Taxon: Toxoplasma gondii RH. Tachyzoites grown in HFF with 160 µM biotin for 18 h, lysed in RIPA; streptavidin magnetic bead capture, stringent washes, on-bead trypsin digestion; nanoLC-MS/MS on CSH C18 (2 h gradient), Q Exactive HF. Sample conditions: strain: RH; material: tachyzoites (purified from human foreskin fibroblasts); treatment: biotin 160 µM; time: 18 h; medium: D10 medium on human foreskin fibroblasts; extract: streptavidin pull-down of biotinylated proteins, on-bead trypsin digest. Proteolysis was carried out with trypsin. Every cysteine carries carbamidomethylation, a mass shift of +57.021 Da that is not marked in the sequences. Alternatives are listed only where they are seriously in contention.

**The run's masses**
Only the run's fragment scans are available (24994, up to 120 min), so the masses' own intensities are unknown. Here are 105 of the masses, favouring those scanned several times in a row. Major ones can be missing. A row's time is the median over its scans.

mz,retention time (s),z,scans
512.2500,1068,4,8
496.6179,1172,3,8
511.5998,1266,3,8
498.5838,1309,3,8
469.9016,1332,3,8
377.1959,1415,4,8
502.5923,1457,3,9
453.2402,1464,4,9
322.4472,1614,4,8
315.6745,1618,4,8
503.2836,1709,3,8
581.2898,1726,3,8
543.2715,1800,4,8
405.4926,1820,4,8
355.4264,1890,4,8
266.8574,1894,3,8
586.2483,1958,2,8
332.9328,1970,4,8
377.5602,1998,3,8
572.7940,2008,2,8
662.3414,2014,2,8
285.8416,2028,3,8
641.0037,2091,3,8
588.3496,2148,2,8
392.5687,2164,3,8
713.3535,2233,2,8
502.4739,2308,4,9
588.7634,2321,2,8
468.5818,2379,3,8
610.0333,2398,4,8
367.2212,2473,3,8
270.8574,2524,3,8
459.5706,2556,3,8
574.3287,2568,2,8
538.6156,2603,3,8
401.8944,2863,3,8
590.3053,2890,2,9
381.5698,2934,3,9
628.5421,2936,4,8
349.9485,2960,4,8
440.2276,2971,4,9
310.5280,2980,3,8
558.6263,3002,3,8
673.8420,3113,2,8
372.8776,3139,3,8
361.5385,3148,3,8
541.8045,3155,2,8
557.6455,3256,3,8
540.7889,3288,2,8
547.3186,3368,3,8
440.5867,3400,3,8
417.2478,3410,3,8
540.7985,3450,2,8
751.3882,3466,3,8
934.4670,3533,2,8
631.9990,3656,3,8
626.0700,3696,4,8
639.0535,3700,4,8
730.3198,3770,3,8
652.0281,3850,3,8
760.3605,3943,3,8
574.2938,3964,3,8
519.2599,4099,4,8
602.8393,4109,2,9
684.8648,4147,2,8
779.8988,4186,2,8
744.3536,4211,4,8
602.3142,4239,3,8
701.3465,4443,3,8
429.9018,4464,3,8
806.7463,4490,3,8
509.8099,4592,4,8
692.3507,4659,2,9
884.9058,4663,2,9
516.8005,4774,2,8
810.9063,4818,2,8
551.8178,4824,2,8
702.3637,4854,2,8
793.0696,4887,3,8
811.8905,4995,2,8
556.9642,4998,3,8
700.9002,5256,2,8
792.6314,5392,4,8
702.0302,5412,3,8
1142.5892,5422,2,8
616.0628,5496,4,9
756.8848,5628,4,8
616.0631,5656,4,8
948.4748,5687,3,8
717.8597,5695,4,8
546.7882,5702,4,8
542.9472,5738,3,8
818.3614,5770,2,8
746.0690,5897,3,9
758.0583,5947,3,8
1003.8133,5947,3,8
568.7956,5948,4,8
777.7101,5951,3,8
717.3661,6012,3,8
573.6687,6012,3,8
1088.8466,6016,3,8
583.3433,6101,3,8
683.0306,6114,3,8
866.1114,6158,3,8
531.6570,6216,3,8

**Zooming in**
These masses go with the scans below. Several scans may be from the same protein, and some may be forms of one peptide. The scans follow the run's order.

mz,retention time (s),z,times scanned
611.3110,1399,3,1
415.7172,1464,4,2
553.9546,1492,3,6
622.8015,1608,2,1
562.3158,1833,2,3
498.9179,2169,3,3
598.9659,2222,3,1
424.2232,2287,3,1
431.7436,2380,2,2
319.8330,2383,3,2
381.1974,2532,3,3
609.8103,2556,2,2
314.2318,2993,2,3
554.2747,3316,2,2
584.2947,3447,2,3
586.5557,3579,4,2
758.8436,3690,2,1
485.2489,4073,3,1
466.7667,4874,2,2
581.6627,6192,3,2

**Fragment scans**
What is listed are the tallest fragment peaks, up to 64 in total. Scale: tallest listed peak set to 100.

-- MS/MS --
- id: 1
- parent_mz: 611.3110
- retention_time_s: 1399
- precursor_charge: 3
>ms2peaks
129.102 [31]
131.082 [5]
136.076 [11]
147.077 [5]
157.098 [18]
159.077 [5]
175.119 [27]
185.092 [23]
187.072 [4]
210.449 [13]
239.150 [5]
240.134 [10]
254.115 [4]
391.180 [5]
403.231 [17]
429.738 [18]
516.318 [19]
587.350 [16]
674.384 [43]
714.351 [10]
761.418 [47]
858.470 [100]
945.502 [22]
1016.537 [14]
Interpreted peaks: {"175.119": "y1 +R", "403.231": "y3 +VE", "516.318": "y4 +I", "587.350": "y5 +A", "674.384": "y6 +S", "761.418": "y7 +S", "858.470": "y8 +P", "429.738": "y8^2", "945.502": "y9 +S", "1016.537": "y10 +A", "239.150": "b2-18", "240.134": "b2-17", "185.092": "b3-17^2", "131.082": "SA-28 internal", "159.077": "SA internal", "187.072": "EG internal"}
Possible identities:
1) QKEGQSSAASPSSAIVER	almost certain

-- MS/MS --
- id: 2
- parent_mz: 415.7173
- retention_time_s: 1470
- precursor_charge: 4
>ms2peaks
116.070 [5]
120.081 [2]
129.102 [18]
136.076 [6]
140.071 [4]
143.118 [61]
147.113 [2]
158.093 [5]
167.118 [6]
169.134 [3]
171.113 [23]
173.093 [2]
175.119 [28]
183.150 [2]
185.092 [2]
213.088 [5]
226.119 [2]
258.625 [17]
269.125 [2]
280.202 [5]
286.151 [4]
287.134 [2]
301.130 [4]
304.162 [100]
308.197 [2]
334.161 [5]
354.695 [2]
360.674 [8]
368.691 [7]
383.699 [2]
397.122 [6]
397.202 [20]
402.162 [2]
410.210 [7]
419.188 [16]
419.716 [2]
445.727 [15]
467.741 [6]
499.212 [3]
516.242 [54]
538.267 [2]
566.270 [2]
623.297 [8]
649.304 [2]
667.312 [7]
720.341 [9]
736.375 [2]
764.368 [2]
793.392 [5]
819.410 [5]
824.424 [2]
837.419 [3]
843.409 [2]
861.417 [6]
Interpreted peaks: {"175.119": "y1 +R", "304.162": "y2 +E", "419.188": "y3 +D", "516.242": "y4 +P", "258.625": "y4^2", "171.113": "b2 +AV", "736.375": "b8", "368.691": "b8^2", "837.419": "b9 +T", "467.741": "b10^2 +P", "158.093": "y1-17", "286.151": "y2-18", "287.134": "y2-17", "402.162": "y3-17", "499.212": "y4-17", "819.410": "b9-18", "410.210": "b9-18^2", "143.118": "a2", "185.092": "PD-28 internal", "213.088": "PD internal", "308.197": "PPL internal"}
Possible identities:
1) AVGGKGEHTPPLPDER	almost certain

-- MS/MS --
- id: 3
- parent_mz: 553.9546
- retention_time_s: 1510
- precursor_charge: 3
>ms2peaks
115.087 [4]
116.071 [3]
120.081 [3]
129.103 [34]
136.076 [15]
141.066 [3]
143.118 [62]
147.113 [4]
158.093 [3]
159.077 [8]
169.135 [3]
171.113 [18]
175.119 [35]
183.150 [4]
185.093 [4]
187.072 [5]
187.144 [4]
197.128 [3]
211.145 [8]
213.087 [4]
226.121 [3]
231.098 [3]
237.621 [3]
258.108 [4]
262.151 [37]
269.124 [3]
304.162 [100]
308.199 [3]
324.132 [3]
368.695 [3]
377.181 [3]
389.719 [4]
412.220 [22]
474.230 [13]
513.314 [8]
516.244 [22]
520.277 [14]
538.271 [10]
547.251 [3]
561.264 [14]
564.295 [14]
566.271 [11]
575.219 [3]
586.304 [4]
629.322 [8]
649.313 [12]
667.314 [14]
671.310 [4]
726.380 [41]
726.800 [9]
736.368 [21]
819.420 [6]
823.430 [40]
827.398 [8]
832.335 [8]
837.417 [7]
Same neutral mass as scan 2, at another charge. Shared peaks include that scan's b2, b8, b8^2, b9, y1, y2 and y4.
Interpreted peaks: {"175.119": "y1 +R", "304.162": "y2 +E", "516.244": "y4 +PD", "629.322": "y5 +L", "726.380": "y6 +P", "823.430": "y7 +P", "412.220": "y7^2", "171.113": "b2 +AV", "736.368": "b8", "368.695": "b8^2", "837.417": "b9 +T", "158.093": "y1-17", "819.420": "b9-18", "564.295": "b12-17^2", "143.118": "a2", "159.077": "GE-28 internal", "183.150": "PL-28 internal", "185.093": "PD-28 internal", "187.072": "GE internal", "211.145": "PL internal", "213.087": "PD internal", "308.199": "PPL internal", "324.132": "GEH internal", "520.277": "PPLPD internal"}
Possible identities:
1) AVGGKGEHTPPLPDER	almost certain

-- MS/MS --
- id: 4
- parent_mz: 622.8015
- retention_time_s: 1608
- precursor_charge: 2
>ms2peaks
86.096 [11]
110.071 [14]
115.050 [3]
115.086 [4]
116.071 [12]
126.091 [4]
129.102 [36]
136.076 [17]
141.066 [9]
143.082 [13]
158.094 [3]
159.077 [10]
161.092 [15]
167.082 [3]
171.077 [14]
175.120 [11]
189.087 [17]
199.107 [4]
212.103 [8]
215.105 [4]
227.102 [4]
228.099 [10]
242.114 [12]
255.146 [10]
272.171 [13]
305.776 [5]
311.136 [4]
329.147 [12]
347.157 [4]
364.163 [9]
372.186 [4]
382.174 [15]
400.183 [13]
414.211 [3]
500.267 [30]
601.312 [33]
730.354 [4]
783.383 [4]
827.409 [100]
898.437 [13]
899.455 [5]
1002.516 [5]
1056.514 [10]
Interpreted peaks: {"175.120": "y1 +R", "272.171": "y2 +P", "500.267": "y4 +PM", "601.312": "y5 +T", "730.354": "y6 +E", "827.409": "y7 +P", "414.211": "y7^2", "898.437": "y8 +A", "1056.514": "y10 +GT", "189.087": "b2 +ST", "347.157": "b4 +GT", "158.094": "y1-17", "255.146": "y2-17", "171.077": "b2-18", "228.099": "b3-18", "329.147": "b4-18", "400.183": "b5-18", "161.092": "a2", "141.066": "TG-18 internal", "159.077": "TG internal", "199.107": "TP internal", "227.102": "PE internal"}
Possible identities:
1) STGTAPETPMPR	almost certain

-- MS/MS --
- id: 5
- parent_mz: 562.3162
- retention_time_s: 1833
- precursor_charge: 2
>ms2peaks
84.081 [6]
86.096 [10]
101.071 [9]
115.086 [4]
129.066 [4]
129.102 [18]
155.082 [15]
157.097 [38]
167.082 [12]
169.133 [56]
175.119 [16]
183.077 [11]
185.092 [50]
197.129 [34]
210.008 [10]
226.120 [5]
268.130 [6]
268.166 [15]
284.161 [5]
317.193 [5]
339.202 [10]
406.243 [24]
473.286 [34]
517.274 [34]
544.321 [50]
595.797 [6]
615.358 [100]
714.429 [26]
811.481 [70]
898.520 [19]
Interpreted peaks: {"175.119": "y1 +R", "317.193": "y3 +AA", "473.286": "y5 +GV", "544.321": "y6 +A", "615.358": "y7 +A", "714.429": "y8 +V", "811.481": "y9 +P", "406.243": "y9^2", "898.520": "y10 +S", "129.066": "b2 +GA", "226.120": "b3 +P", "101.071": "a2", "129.102": "GV-28 internal", "157.097": "GV internal", "167.082": "PS-18 internal", "169.133": "PV-28 internal", "185.092": "PS internal", "197.129": "PV internal", "268.166": "PVA internal", "284.161": "SPV internal", "339.202": "PVAA internal"}
Possible identities:
1) GAPSPVAAGVAAR	almost certain

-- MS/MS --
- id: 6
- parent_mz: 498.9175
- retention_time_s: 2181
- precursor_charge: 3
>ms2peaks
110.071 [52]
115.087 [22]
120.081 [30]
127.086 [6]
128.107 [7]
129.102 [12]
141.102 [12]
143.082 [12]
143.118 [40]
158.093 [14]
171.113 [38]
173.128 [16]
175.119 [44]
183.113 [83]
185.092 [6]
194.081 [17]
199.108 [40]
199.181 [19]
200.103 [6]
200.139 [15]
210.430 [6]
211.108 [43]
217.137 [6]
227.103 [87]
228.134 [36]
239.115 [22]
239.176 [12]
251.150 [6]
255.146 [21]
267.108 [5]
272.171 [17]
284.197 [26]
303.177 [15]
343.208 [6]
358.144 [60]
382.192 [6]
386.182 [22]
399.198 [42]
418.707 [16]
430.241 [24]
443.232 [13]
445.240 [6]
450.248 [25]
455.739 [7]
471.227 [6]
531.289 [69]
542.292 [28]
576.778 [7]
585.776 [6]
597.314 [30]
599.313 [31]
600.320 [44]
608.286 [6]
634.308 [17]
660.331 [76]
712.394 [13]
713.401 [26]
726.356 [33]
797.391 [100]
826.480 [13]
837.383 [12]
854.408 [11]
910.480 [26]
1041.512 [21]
Interpreted peaks: {"175.119": "y1 +R", "272.171": "y2 +P", "343.208": "y3 +A", "430.241": "y4 +S", "531.289": "y5 +T", "660.331": "y6 +E", "797.391": "y7 +H", "399.198": "y7^2", "910.480": "y8 +I", "455.739": "y8^2", "1041.512": "y9 +M", "585.776": "y10^2 +E", "634.308": "y11^2 +P", "228.134": "b2 +LN", "576.778": "b10^2", "158.093": "y1-17", "255.146": "y2-17", "211.108": "b2-17", "200.139": "a2", "199.108": "PE-28 internal", "227.103": "PE internal", "239.115": "HE-28 internal", "251.150": "IH internal", "267.108": "HE internal", "358.144": "PEM internal", "382.192": "MIH internal", "471.227": "PEMI internal", "608.286": "PEMIH internal", "110.071": "immonium H"}
Possible identities:
1) LNPEMIHETSAPR	almost certain
Another precursor seems to contribute: AVILGPPGSGK/2 at m/z 498.30, with b2 171.113, b3 284.197, y5 445.240, y6 542.292, y7 599.313, y8 712.394

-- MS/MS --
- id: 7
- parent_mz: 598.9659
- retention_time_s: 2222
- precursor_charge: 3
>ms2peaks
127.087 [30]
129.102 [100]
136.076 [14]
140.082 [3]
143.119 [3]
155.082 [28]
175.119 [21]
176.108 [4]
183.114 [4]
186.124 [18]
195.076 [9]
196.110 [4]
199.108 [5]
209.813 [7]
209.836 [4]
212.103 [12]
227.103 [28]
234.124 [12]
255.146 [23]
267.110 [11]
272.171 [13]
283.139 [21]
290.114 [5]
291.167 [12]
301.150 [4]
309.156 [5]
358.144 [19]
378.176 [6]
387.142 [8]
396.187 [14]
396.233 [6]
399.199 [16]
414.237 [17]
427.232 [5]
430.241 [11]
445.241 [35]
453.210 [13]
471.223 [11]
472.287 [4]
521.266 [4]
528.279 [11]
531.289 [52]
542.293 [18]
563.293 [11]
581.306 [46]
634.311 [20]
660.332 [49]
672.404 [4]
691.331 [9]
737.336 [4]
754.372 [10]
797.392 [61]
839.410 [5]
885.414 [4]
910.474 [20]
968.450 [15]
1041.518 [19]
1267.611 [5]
Relative to scan 6, this peptide measures about 300.15 Da heavier. The peaks in common include scan 6's y4, y5, y6, y7, y7^2, y8, y9 and y11^2. Moved by the same mass: that scan's b2 to 528.279 (b5 here).
Interpreted peaks: {"175.119": "y1 +R", "272.171": "y2 +P", "430.241": "y4 +SA", "531.289": "y5 +T", "660.332": "y6 +E", "797.392": "y7 +H", "399.199": "y7^2", "910.474": "y8 +I", "1041.518": "y9 +M", "521.266": "y9^2", "1267.611": "y11 +PE", "634.311": "y11^2", "691.331": "y12^2 +N", "301.150": "b3 +DGK", "414.237": "b4 +L", "528.279": "b5 +N", "754.372": "b7 +PE", "885.414": "b8 +M", "255.146": "y2-17", "283.139": "b3-18", "199.108": "b4-17^2", "186.124": "GK internal", "212.103": "NP internal", "227.103": "PE internal", "267.110": "HE internal", "358.144": "PEM internal"}
Possible identities:
1) DGKLNPEMIHETSAPR	almost certain

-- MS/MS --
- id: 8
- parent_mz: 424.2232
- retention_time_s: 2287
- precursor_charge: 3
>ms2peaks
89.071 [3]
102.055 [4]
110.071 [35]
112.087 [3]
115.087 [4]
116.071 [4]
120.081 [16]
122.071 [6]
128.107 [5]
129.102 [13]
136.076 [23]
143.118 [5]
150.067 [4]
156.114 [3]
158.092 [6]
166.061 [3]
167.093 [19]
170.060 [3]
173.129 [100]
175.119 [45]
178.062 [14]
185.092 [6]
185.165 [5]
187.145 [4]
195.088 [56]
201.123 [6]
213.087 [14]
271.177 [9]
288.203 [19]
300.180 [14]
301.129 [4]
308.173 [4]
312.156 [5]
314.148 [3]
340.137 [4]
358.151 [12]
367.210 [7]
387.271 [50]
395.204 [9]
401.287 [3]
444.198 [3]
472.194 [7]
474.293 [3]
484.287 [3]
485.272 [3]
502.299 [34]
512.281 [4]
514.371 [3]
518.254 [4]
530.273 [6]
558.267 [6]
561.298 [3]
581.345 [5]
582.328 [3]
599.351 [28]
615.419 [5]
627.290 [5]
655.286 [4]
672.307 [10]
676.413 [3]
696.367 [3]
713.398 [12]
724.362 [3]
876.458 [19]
Interpreted peaks: {"175.119": "y1 +R", "288.203": "y2 +I", "387.271": "y3 +V", "502.299": "y4 +D", "599.351": "y5 +P", "300.180": "y5^2", "713.398": "y6 +N", "876.458": "y7 +Y", "201.123": "b2 +SL", "395.204": "b4 +GH", "558.267": "b5 +Y", "672.307": "b6 +N", "158.092": "y1-17", "271.177": "y2-17", "484.287": "y4-18", "485.272": "y4-17", "581.345": "y5-18", "582.328": "y5-17", "696.367": "y6-17", "655.286": "b6-17", "173.129": "a2", "367.210": "a4", "530.273": "a5", "167.093": "GH-28 internal", "185.092": "PD-28 internal", "195.088": "GH internal", "213.087": "PD internal", "301.129": "HY internal", "308.173": "LGH internal", "312.156": "PDV internal", "358.151": "GHY internal", "472.194": "GHYN internal", "110.071": "immonium H", "112.087": "immonium R-17", "136.076": "immonium Y"}
Possible identities:
1) SLGHYNPDVIR	almost certain

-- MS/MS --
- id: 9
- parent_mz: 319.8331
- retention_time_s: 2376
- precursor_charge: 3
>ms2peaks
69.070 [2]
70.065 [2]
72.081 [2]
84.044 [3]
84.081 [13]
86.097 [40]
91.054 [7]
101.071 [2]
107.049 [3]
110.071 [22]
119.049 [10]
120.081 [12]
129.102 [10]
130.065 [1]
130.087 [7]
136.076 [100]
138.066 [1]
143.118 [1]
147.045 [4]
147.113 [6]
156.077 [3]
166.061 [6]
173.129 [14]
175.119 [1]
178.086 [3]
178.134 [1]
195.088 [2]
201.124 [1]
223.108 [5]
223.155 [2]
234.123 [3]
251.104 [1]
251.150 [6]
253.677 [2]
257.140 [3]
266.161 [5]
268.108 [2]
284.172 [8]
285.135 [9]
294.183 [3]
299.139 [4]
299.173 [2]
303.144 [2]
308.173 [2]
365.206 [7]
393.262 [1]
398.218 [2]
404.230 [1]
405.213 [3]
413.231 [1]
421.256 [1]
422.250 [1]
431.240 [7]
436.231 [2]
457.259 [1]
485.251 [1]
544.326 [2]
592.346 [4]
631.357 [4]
Interpreted peaks: {"147.113": "y1 +K", "284.172": "y2 +H", "431.240": "y3 +F", "544.326": "y4 +I", "631.357": "y5 +S", "129.102": "y1-18", "130.087": "y1-17", "266.161": "y2-18", "413.231": "y3-18", "299.139": "a2", "173.129": "SI-28 internal", "201.124": "SI internal", "223.108": "YS-28 internal", "251.104": "YS internal", "257.140": "FH-28 internal", "285.135": "FH internal", "398.218": "IFH internal", "485.251": "SIFH internal", "84.081": "immonium K-17", "86.097": "immonium L/I", "110.071": "immonium H", "120.081": "immonium F", "136.076": "immonium Y"}
Possible identities:
1) YYSIFHK	almost certain

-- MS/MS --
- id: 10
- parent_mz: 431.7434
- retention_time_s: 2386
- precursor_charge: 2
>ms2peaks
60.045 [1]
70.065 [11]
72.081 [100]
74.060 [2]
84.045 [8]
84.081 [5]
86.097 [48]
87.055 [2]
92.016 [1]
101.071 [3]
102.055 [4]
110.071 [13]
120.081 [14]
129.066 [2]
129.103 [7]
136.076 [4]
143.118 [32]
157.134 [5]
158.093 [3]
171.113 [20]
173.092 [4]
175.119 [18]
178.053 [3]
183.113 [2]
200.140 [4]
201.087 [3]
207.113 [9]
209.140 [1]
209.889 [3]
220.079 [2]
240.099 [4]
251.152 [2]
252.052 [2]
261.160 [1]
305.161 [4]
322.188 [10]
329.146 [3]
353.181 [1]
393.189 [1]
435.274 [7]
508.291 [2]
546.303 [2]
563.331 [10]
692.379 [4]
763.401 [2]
Interpreted peaks: {"175.119": "y1 +R", "322.188": "y2 +F", "435.274": "y3 +L", "563.331": "y4 +Q", "692.379": "y5 +E", "171.113": "b2 +VA", "158.093": "y1-17", "305.161": "y2-17", "546.303": "y4-17", "143.118": "a2", "173.092": "AE-28 internal", "201.087": "AE internal", "261.160": "LF internal", "329.146": "AEQ internal", "72.081": "immonium V", "84.045": "immonium E-18", "86.097": "immonium L/I", "101.071": "immonium Q", "102.055": "immonium E", "120.081": "immonium F"}
Possible identities:
1) VAEQLFR	almost certain

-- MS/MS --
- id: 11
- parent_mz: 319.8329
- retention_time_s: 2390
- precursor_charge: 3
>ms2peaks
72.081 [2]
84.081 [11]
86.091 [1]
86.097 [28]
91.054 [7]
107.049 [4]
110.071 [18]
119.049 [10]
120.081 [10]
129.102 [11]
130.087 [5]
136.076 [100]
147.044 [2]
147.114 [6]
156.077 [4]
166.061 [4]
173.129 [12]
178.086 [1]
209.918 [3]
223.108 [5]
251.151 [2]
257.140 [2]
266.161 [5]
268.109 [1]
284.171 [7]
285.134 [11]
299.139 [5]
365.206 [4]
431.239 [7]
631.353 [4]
The same precursor as scan 9 and at about the same time. Shared peaks include scan 9's y1, y2, y3 and y5.
Interpreted peaks: {"147.114": "y1 +K", "284.171": "y2 +H", "431.239": "y3 +F", "631.353": "y5 +SI", "129.102": "y1-18", "130.087": "y1-17", "266.161": "y2-18", "299.139": "a2", "257.140": "FH-28 internal", "285.134": "FH internal", "84.081": "immonium K-17", "86.097": "immonium L/I", "110.071": "immonium H", "120.081": "immonium F", "136.076": "immonium Y"}
Possible identities:
1) YYSIFHK	almost certain

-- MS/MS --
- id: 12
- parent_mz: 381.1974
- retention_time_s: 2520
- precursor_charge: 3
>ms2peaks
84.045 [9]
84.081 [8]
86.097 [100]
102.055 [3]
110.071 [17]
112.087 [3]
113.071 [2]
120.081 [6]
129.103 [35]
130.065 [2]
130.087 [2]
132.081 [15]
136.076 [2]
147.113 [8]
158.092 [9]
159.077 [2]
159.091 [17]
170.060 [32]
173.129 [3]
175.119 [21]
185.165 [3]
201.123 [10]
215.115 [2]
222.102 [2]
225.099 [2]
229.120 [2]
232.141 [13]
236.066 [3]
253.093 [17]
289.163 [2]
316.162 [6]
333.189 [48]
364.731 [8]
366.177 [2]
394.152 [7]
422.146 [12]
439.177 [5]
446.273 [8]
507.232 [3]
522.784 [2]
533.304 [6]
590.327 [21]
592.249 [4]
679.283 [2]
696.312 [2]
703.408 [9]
Interpreted peaks: {"175.119": "y1 +R", "232.141": "y2 +G", "333.189": "y3 +T", "446.273": "y4 +I", "533.304": "y5 +S", "590.327": "y6 +G", "703.408": "y7 +L", "439.177": "b3 +WDH", "696.312": "b6 +LGS", "158.092": "y1-17", "215.115": "y2-17", "316.162": "y3-17", "159.077": "TG internal", "173.129": "SI-28 internal", "201.123": "SI internal", "225.099": "DH-28 internal", "253.093": "DH internal", "366.177": "DHL internal", "86.097": "immonium L/I", "110.071": "immonium H", "112.087": "immonium R-17", "159.091": "immonium W"}
Possible identities:
1) WDHLGSITGR	almost certain

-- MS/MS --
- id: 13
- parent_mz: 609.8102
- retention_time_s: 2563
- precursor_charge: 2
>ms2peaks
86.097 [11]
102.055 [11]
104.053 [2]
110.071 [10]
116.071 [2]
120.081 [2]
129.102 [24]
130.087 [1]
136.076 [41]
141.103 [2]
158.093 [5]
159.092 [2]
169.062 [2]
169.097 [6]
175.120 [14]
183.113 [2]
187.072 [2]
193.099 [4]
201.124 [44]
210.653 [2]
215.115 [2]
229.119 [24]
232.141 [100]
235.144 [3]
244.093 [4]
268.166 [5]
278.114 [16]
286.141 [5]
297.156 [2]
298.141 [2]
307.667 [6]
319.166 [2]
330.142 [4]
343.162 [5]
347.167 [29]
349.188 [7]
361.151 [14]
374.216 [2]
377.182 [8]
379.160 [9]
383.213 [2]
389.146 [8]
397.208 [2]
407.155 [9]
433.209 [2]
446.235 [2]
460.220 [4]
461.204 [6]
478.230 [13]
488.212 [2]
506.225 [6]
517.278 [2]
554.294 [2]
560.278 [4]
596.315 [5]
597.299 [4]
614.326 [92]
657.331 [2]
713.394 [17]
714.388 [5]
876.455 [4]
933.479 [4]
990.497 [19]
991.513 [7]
Interpreted peaks: {"175.120": "y1 +R", "232.141": "y2 +G", "347.167": "y3 +N[Deamidated]", "446.235": "y4 +V", "517.278": "y5 +A", "614.326": "y6 +P", "307.667": "y6^2", "713.394": "y7 +V", "876.455": "y8 +Y", "933.479": "y9 +G", "990.497": "y10 +G", "560.278": "y11^2 +E", "229.119": "b2 +VE", "286.141": "b3 +G", "343.162": "b4 +G", "506.225": "b5 +Y", "158.093": "y1-17", "215.115": "y2-17", "330.142": "y3-17", "597.299": "y6-17", "488.212": "b5-18", "201.124": "a2", "478.230": "a5", "141.103": "PA-28 internal", "169.062": "EG-18 internal", "169.097": "PA internal", "187.072": "EG internal", "244.093": "EGG internal", "268.166": "VPA internal", "278.114": "GGY internal", "377.182": "GGYV internal", "407.155": "EGGY internal", "102.055": "immonium E", "136.076": "immonium Y"}
Possible identities:
1) VEGGYVPAVN[Deamidated]GR	almost certain

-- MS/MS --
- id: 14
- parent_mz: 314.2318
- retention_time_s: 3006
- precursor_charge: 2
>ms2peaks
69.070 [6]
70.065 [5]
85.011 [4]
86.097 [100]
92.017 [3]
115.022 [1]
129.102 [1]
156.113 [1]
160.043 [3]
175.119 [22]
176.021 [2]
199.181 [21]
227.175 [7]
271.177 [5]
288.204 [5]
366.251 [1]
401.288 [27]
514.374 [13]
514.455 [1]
Interpreted peaks: no assignments
Possible identities: unidentified

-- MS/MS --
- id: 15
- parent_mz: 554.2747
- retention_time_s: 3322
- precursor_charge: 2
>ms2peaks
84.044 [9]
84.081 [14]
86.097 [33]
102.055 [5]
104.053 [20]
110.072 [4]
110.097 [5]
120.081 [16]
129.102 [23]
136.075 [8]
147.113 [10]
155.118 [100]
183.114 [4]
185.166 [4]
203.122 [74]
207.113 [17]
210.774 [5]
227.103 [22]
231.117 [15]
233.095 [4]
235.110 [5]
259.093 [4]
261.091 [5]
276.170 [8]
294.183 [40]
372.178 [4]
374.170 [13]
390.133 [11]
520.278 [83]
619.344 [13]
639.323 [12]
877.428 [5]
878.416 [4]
Interpreted peaks: {"147.113": "y1 +K", "294.183": "y2 +F", "520.278": "y4 +PE", "619.344": "y5 +V", "877.428": "y7 +EE", "231.117": "b2 +VM", "129.102": "y1-18", "276.170": "y2-18", "203.122": "a2", "227.103": "PE internal", "233.095": "ME-28 internal", "259.093": "EE internal", "261.091": "ME internal", "374.170": "PEF internal", "390.133": "MEE internal", "84.044": "immonium E-18", "84.081": "immonium K-17", "102.055": "immonium E", "104.053": "immonium M", "120.081": "immonium F"}
Possible identities:
1) VMEEVPEFK	almost certain

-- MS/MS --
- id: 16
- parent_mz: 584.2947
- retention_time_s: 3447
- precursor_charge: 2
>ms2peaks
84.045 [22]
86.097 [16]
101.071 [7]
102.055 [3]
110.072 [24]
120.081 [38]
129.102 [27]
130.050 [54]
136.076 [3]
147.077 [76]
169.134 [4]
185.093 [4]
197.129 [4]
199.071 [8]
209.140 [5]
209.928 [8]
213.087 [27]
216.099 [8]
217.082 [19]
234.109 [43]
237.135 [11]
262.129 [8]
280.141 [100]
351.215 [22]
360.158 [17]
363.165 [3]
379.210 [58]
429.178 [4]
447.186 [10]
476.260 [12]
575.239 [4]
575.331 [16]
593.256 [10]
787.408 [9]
Interpreted peaks: {"147.077": "y1 +Q", "234.109": "y2 +S", "593.256": "y5 +PDF", "280.141": "b3 +AAH", "379.210": "b4 +V", "476.260": "b5 +P", "575.331": "b6 +V", "787.408": "b8 +PD", "130.050": "y1-17", "216.099": "y2-18", "217.082": "y2-17", "363.165": "y3-18", "262.129": "b3-18", "351.215": "a4", "169.134": "VP-28 internal", "185.093": "PD-28 internal", "197.129": "VP internal", "209.140": "HV-28 internal", "213.087": "PD internal", "237.135": "HV internal", "360.158": "PDF internal", "447.186": "PDFS internal", "84.045": "immonium Q-17", "101.071": "immonium Q", "110.072": "immonium H", "120.081": "immonium F"}
Possible identities:
1) AAHVPVPDFSQ	almost certain

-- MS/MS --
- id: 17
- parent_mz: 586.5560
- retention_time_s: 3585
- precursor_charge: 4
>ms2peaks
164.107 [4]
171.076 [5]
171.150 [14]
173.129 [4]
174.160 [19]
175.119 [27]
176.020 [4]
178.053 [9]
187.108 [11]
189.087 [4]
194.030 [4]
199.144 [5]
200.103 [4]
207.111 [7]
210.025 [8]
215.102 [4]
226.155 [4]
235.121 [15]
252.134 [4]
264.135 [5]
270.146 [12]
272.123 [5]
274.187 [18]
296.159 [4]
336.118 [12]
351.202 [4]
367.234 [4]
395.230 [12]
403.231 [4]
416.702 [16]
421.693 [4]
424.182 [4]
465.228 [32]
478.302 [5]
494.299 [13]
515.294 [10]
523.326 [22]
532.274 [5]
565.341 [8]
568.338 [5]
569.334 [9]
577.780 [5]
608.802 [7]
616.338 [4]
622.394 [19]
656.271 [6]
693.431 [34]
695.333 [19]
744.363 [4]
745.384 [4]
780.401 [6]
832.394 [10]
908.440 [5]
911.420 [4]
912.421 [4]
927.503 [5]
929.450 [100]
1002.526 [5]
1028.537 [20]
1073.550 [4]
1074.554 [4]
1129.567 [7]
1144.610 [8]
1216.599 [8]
Interpreted peaks: {"175.119": "y1 +R", "274.187": "y2 +V", "403.231": "y3 +E", "532.274": "y4 +E", "695.333": "y5 +Y", "832.394": "y6 +H", "416.702": "y6^2", "929.450": "y7 +P", "465.228": "y7^2", "1129.567": "y9 +TV", "1216.599": "y10 +S", "608.802": "y10^2", "744.363": "y13^2 +GDV", "226.155": "b2 +KP", "523.326": "b5 +PTV", "622.394": "b6 +V", "693.431": "b7 +A", "1028.537": "b10 +YGD", "912.421": "y7-17", "171.076": "ST-18 internal", "171.150": "VV-28 internal", "187.108": "VS internal", "189.087": "ST internal", "199.144": "VV internal", "215.102": "DV internal", "235.121": "PH internal", "272.123": "GDV internal", "296.159": "PPT internal", "336.118": "YGD internal", "395.230": "PPTV internal", "494.299": "PPTVV internal", "656.271": "PHYEE internal"}
Possible identities:
1) KPPTVVAYGDVSTVPHYEEVR	almost certain

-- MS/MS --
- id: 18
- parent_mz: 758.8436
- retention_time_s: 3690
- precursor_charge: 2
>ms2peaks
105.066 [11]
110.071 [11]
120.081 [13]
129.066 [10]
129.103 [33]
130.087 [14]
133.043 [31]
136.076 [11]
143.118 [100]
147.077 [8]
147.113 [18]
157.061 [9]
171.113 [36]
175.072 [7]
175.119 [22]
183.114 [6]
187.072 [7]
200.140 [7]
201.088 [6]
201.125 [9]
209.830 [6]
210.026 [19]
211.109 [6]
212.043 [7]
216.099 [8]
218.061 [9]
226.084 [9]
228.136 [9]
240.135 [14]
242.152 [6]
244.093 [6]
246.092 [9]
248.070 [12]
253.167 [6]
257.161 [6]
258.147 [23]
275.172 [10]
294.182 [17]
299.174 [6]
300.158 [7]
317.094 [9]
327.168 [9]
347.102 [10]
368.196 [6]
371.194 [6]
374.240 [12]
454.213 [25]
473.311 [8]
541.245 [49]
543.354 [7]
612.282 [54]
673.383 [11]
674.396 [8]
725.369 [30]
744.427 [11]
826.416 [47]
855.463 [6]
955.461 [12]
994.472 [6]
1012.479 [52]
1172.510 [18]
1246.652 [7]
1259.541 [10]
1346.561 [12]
Interpreted peaks: {"147.113": "y1 +K", "294.182": "y2 +F", "454.213": "y3 +C", "541.245": "y4 +S", "612.282": "y5 +A", "725.369": "y6 +L", "826.416": "y7 +T", "955.461": "y8 +E", "1012.479": "y9 +G", "1172.510": "y10 +C", "1259.541": "y11 +S", "171.113": "b2 +GI", "258.147": "b3 +S", "129.103": "y1-18", "130.087": "y1-17", "994.472": "y9-18", "240.135": "b3-18", "327.168": "b4-18", "143.118": "a2", "147.077": "SS-28 internal", "157.061": "SS-18 internal", "175.072": "SS internal", "183.114": "IS-18 internal", "187.072": "GE internal", "201.125": "IS internal", "218.061": "CG internal", "248.070": "SC internal", "347.102": "CGE internal", "120.081": "immonium F", "133.043": "immonium C(cam)"}
Possible identities:
1) GISSCGETLASCFK	almost certain

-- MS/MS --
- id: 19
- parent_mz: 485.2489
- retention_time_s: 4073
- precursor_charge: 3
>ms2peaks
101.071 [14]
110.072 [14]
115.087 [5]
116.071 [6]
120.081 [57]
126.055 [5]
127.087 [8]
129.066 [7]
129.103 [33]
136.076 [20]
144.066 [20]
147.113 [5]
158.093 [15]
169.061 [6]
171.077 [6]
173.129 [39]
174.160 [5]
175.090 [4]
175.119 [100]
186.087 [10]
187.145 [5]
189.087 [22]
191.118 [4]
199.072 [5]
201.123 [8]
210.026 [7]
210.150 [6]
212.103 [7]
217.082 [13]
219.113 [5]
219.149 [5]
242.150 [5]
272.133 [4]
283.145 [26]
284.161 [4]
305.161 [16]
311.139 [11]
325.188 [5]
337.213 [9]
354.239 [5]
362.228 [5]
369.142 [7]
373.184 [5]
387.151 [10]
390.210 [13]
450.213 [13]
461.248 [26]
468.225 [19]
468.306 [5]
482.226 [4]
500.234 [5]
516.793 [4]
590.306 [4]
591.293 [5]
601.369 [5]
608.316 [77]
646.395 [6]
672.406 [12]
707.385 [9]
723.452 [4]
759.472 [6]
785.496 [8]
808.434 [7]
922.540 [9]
Interpreted peaks: {"175.119": "y1 +R", "390.210": "y3 +TN", "461.248": "y4 +A", "608.316": "y5 +F", "707.385": "y6 +V", "808.434": "y7 +T", "217.082": "b2 +DT", "158.093": "y1-17", "272.133": "y2-17", "373.184": "y3-17", "590.306": "y5-18", "591.293": "y5-17", "199.072": "b2-18", "387.151": "b4-18", "500.234": "b5-18", "189.087": "a2", "173.129": "TV-28 internal", "191.118": "FA-28 internal", "201.123": "TV internal", "219.113": "FA internal", "242.150": "LQ internal", "101.071": "immonium Q", "120.081": "immonium F"}
Possible identities:
1) DTSTLQTVFATNR	almost certain

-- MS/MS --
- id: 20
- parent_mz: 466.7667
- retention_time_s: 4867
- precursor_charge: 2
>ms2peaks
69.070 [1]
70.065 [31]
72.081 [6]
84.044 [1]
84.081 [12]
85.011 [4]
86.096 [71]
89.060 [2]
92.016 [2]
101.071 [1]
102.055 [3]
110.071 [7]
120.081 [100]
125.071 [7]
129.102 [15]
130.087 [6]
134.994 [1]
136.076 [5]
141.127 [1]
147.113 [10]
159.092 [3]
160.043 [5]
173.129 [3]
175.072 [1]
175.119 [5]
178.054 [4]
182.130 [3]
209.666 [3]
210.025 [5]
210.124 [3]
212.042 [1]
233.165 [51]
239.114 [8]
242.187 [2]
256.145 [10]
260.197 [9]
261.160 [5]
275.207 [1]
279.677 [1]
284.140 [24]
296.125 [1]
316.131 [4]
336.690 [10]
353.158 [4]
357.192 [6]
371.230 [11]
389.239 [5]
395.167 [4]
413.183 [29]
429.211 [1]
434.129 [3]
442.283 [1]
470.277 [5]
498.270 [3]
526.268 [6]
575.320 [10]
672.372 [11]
Interpreted peaks: {"147.113": "y1 +K", "260.197": "y2 +L", "389.239": "y3 +E", "575.320": "y4 +W", "672.372": "y5 +P", "336.690": "y5^2", "261.160": "b2 +FL", "129.102": "y1-18", "130.087": "y1-17", "242.187": "y2-18", "371.230": "y3-18", "233.165": "a2", "256.145": "PW-28 internal", "284.140": "PW internal", "316.131": "WE internal", "413.183": "PWE internal", "429.211": "WEL internal", "526.268": "LPWE internal", "70.065": "immonium P", "84.044": "immonium E-18", "84.081": "immonium K-17", "86.096": "immonium L/I", "102.055": "immonium E", "120.081": "immonium F", "159.092": "immonium W"}
Possible identities:
1) FLPWELK	almost certain

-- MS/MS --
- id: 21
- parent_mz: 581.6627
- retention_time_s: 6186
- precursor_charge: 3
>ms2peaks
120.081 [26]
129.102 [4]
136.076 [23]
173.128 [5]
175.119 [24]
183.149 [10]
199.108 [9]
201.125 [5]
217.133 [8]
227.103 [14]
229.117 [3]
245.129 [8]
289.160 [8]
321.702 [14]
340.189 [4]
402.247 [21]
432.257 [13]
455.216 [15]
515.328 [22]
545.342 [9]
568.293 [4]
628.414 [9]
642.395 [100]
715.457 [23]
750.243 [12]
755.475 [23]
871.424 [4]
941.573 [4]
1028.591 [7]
Interpreted peaks: {"175.119": "y1 +R", "432.257": "y3 +KE", "545.342": "y4 +I", "642.395": "y5 +P", "321.702": "y5^2", "755.475": "y6 +L", "941.573": "y8 +SV", "245.129": "b2 +FP", "871.424": "b8-18", "217.133": "a2", "173.128": "LS-28 internal", "199.108": "PE-28 internal", "201.125": "LS internal", "227.103": "PE internal", "229.117": "LD internal", "340.189": "PEL internal", "455.216": "PELD internal", "120.081": "immonium F"}
Possible identities:
1) FPELDLSSVLPIKER	almost certain
Another precursor seems to contribute: M[Oxidation]PCTEDYLSLILNR/3 at m/z 580.95, with y2 289.160, y3 402.247, y4 515.328, y5 628.414, b6 750.243

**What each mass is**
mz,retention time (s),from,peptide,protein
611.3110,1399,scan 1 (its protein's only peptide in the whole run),QKEGQSSAASPSSAIVER,Copper transport protein (B9QAP7) (rests on one peptide)
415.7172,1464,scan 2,AVGGKGEHTPPLPDER,GRA2
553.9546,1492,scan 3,AVGGKGEHTPPLPDER,GRA2
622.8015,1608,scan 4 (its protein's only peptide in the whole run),STGTAPETPMPR,Uncharacterized protein (B6KFA4) (rests on one peptide)
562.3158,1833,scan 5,GAPSPVAAGVAAR,"NAD/NADP octopine/nopaline dehydrogenase, alpha-helical domain-containing protein (V4ZJ48)"
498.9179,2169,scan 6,LNPEMIHETSAPR,"NAD/NADP octopine/nopaline dehydrogenase, alpha-helical domain-containing protein (V4ZJ48)"
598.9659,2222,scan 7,DGKLNPEMIHETSAPR,"NAD/NADP octopine/nopaline dehydrogenase, alpha-helical domain-containing protein (V4ZJ48)"
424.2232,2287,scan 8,SLGHYNPDVIR,"Mitochondrial-processing peptidase alpha subunit, putative (B9PUJ6)"
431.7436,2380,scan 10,VAEQLFR,GRA2
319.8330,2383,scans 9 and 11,YYSIFHK,"NAD/NADP octopine/nopaline dehydrogenase, alpha-helical domain-containing protein (V4ZJ48)"
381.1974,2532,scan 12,WDHLGSITGR,"NAD/NADP octopine/nopaline dehydrogenase, alpha-helical domain-containing protein (V4ZJ48)"
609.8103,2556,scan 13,VEGGYVPAVN[Deamidated]GR,"NAD/NADP octopine/nopaline dehydrogenase, alpha-helical domain-containing protein (V4ZJ48)"
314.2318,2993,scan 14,unlabelled,-
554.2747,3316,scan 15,VMEEVPEFK,"Mitochondrial-processing peptidase alpha subunit, putative (B9PUJ6)"
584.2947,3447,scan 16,AAHVPVPDFSQ,GRA2
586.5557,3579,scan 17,KPPTVVAYGDVSTVPHYEEVR,"Mitochondrial-processing peptidase alpha subunit, putative (B9PUJ6)"
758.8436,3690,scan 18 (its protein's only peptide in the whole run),GISSCGETLASCFK,Signal peptidase complex subunit 1 (B9Q321) (rests on one peptide)
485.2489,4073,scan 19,DTSTLQTVFATNR,"NAD/NADP octopine/nopaline dehydrogenase, alpha-helical domain-containing protein (V4ZJ48)"
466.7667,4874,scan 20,FLPWELK,"Mitochondrial-processing peptidase alpha subunit, putative (B9PUJ6)"
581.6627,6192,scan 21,FPELDLSSVLPIKER,"NAD/NADP octopine/nopaline dehydrogenase, alpha-helical domain-containing protein (V4ZJ48)"

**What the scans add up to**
- Scans 2, 3, 10 and 16: 3 peptides of Dense granule protein 2 (GRA2, P13404). These scans cover residues 48-63, 78-84 and 175-185 of its 185 residues.
- Scans 5, 6, 7, 9, 11, 12, 13, 19 and 21: 8 peptides of NAD/NADP octopine/nopaline dehydrogenase, alpha-helical domain-containing protein (BN1205_083830, V4ZJ48). These scans cover residues 2-14, 70-79, 228-234, 280-294, 305-317, 329-340 and 385-400 of its 435 residues.
- Scans 8, 15, 17 and 20: 4 peptides of Mitochondrial-processing peptidase alpha subunit, putative (BN1205_046660, B9PUJ6). These scans cover residues 84-92, 239-245, 290-300 and 533-553 of its 563 residues.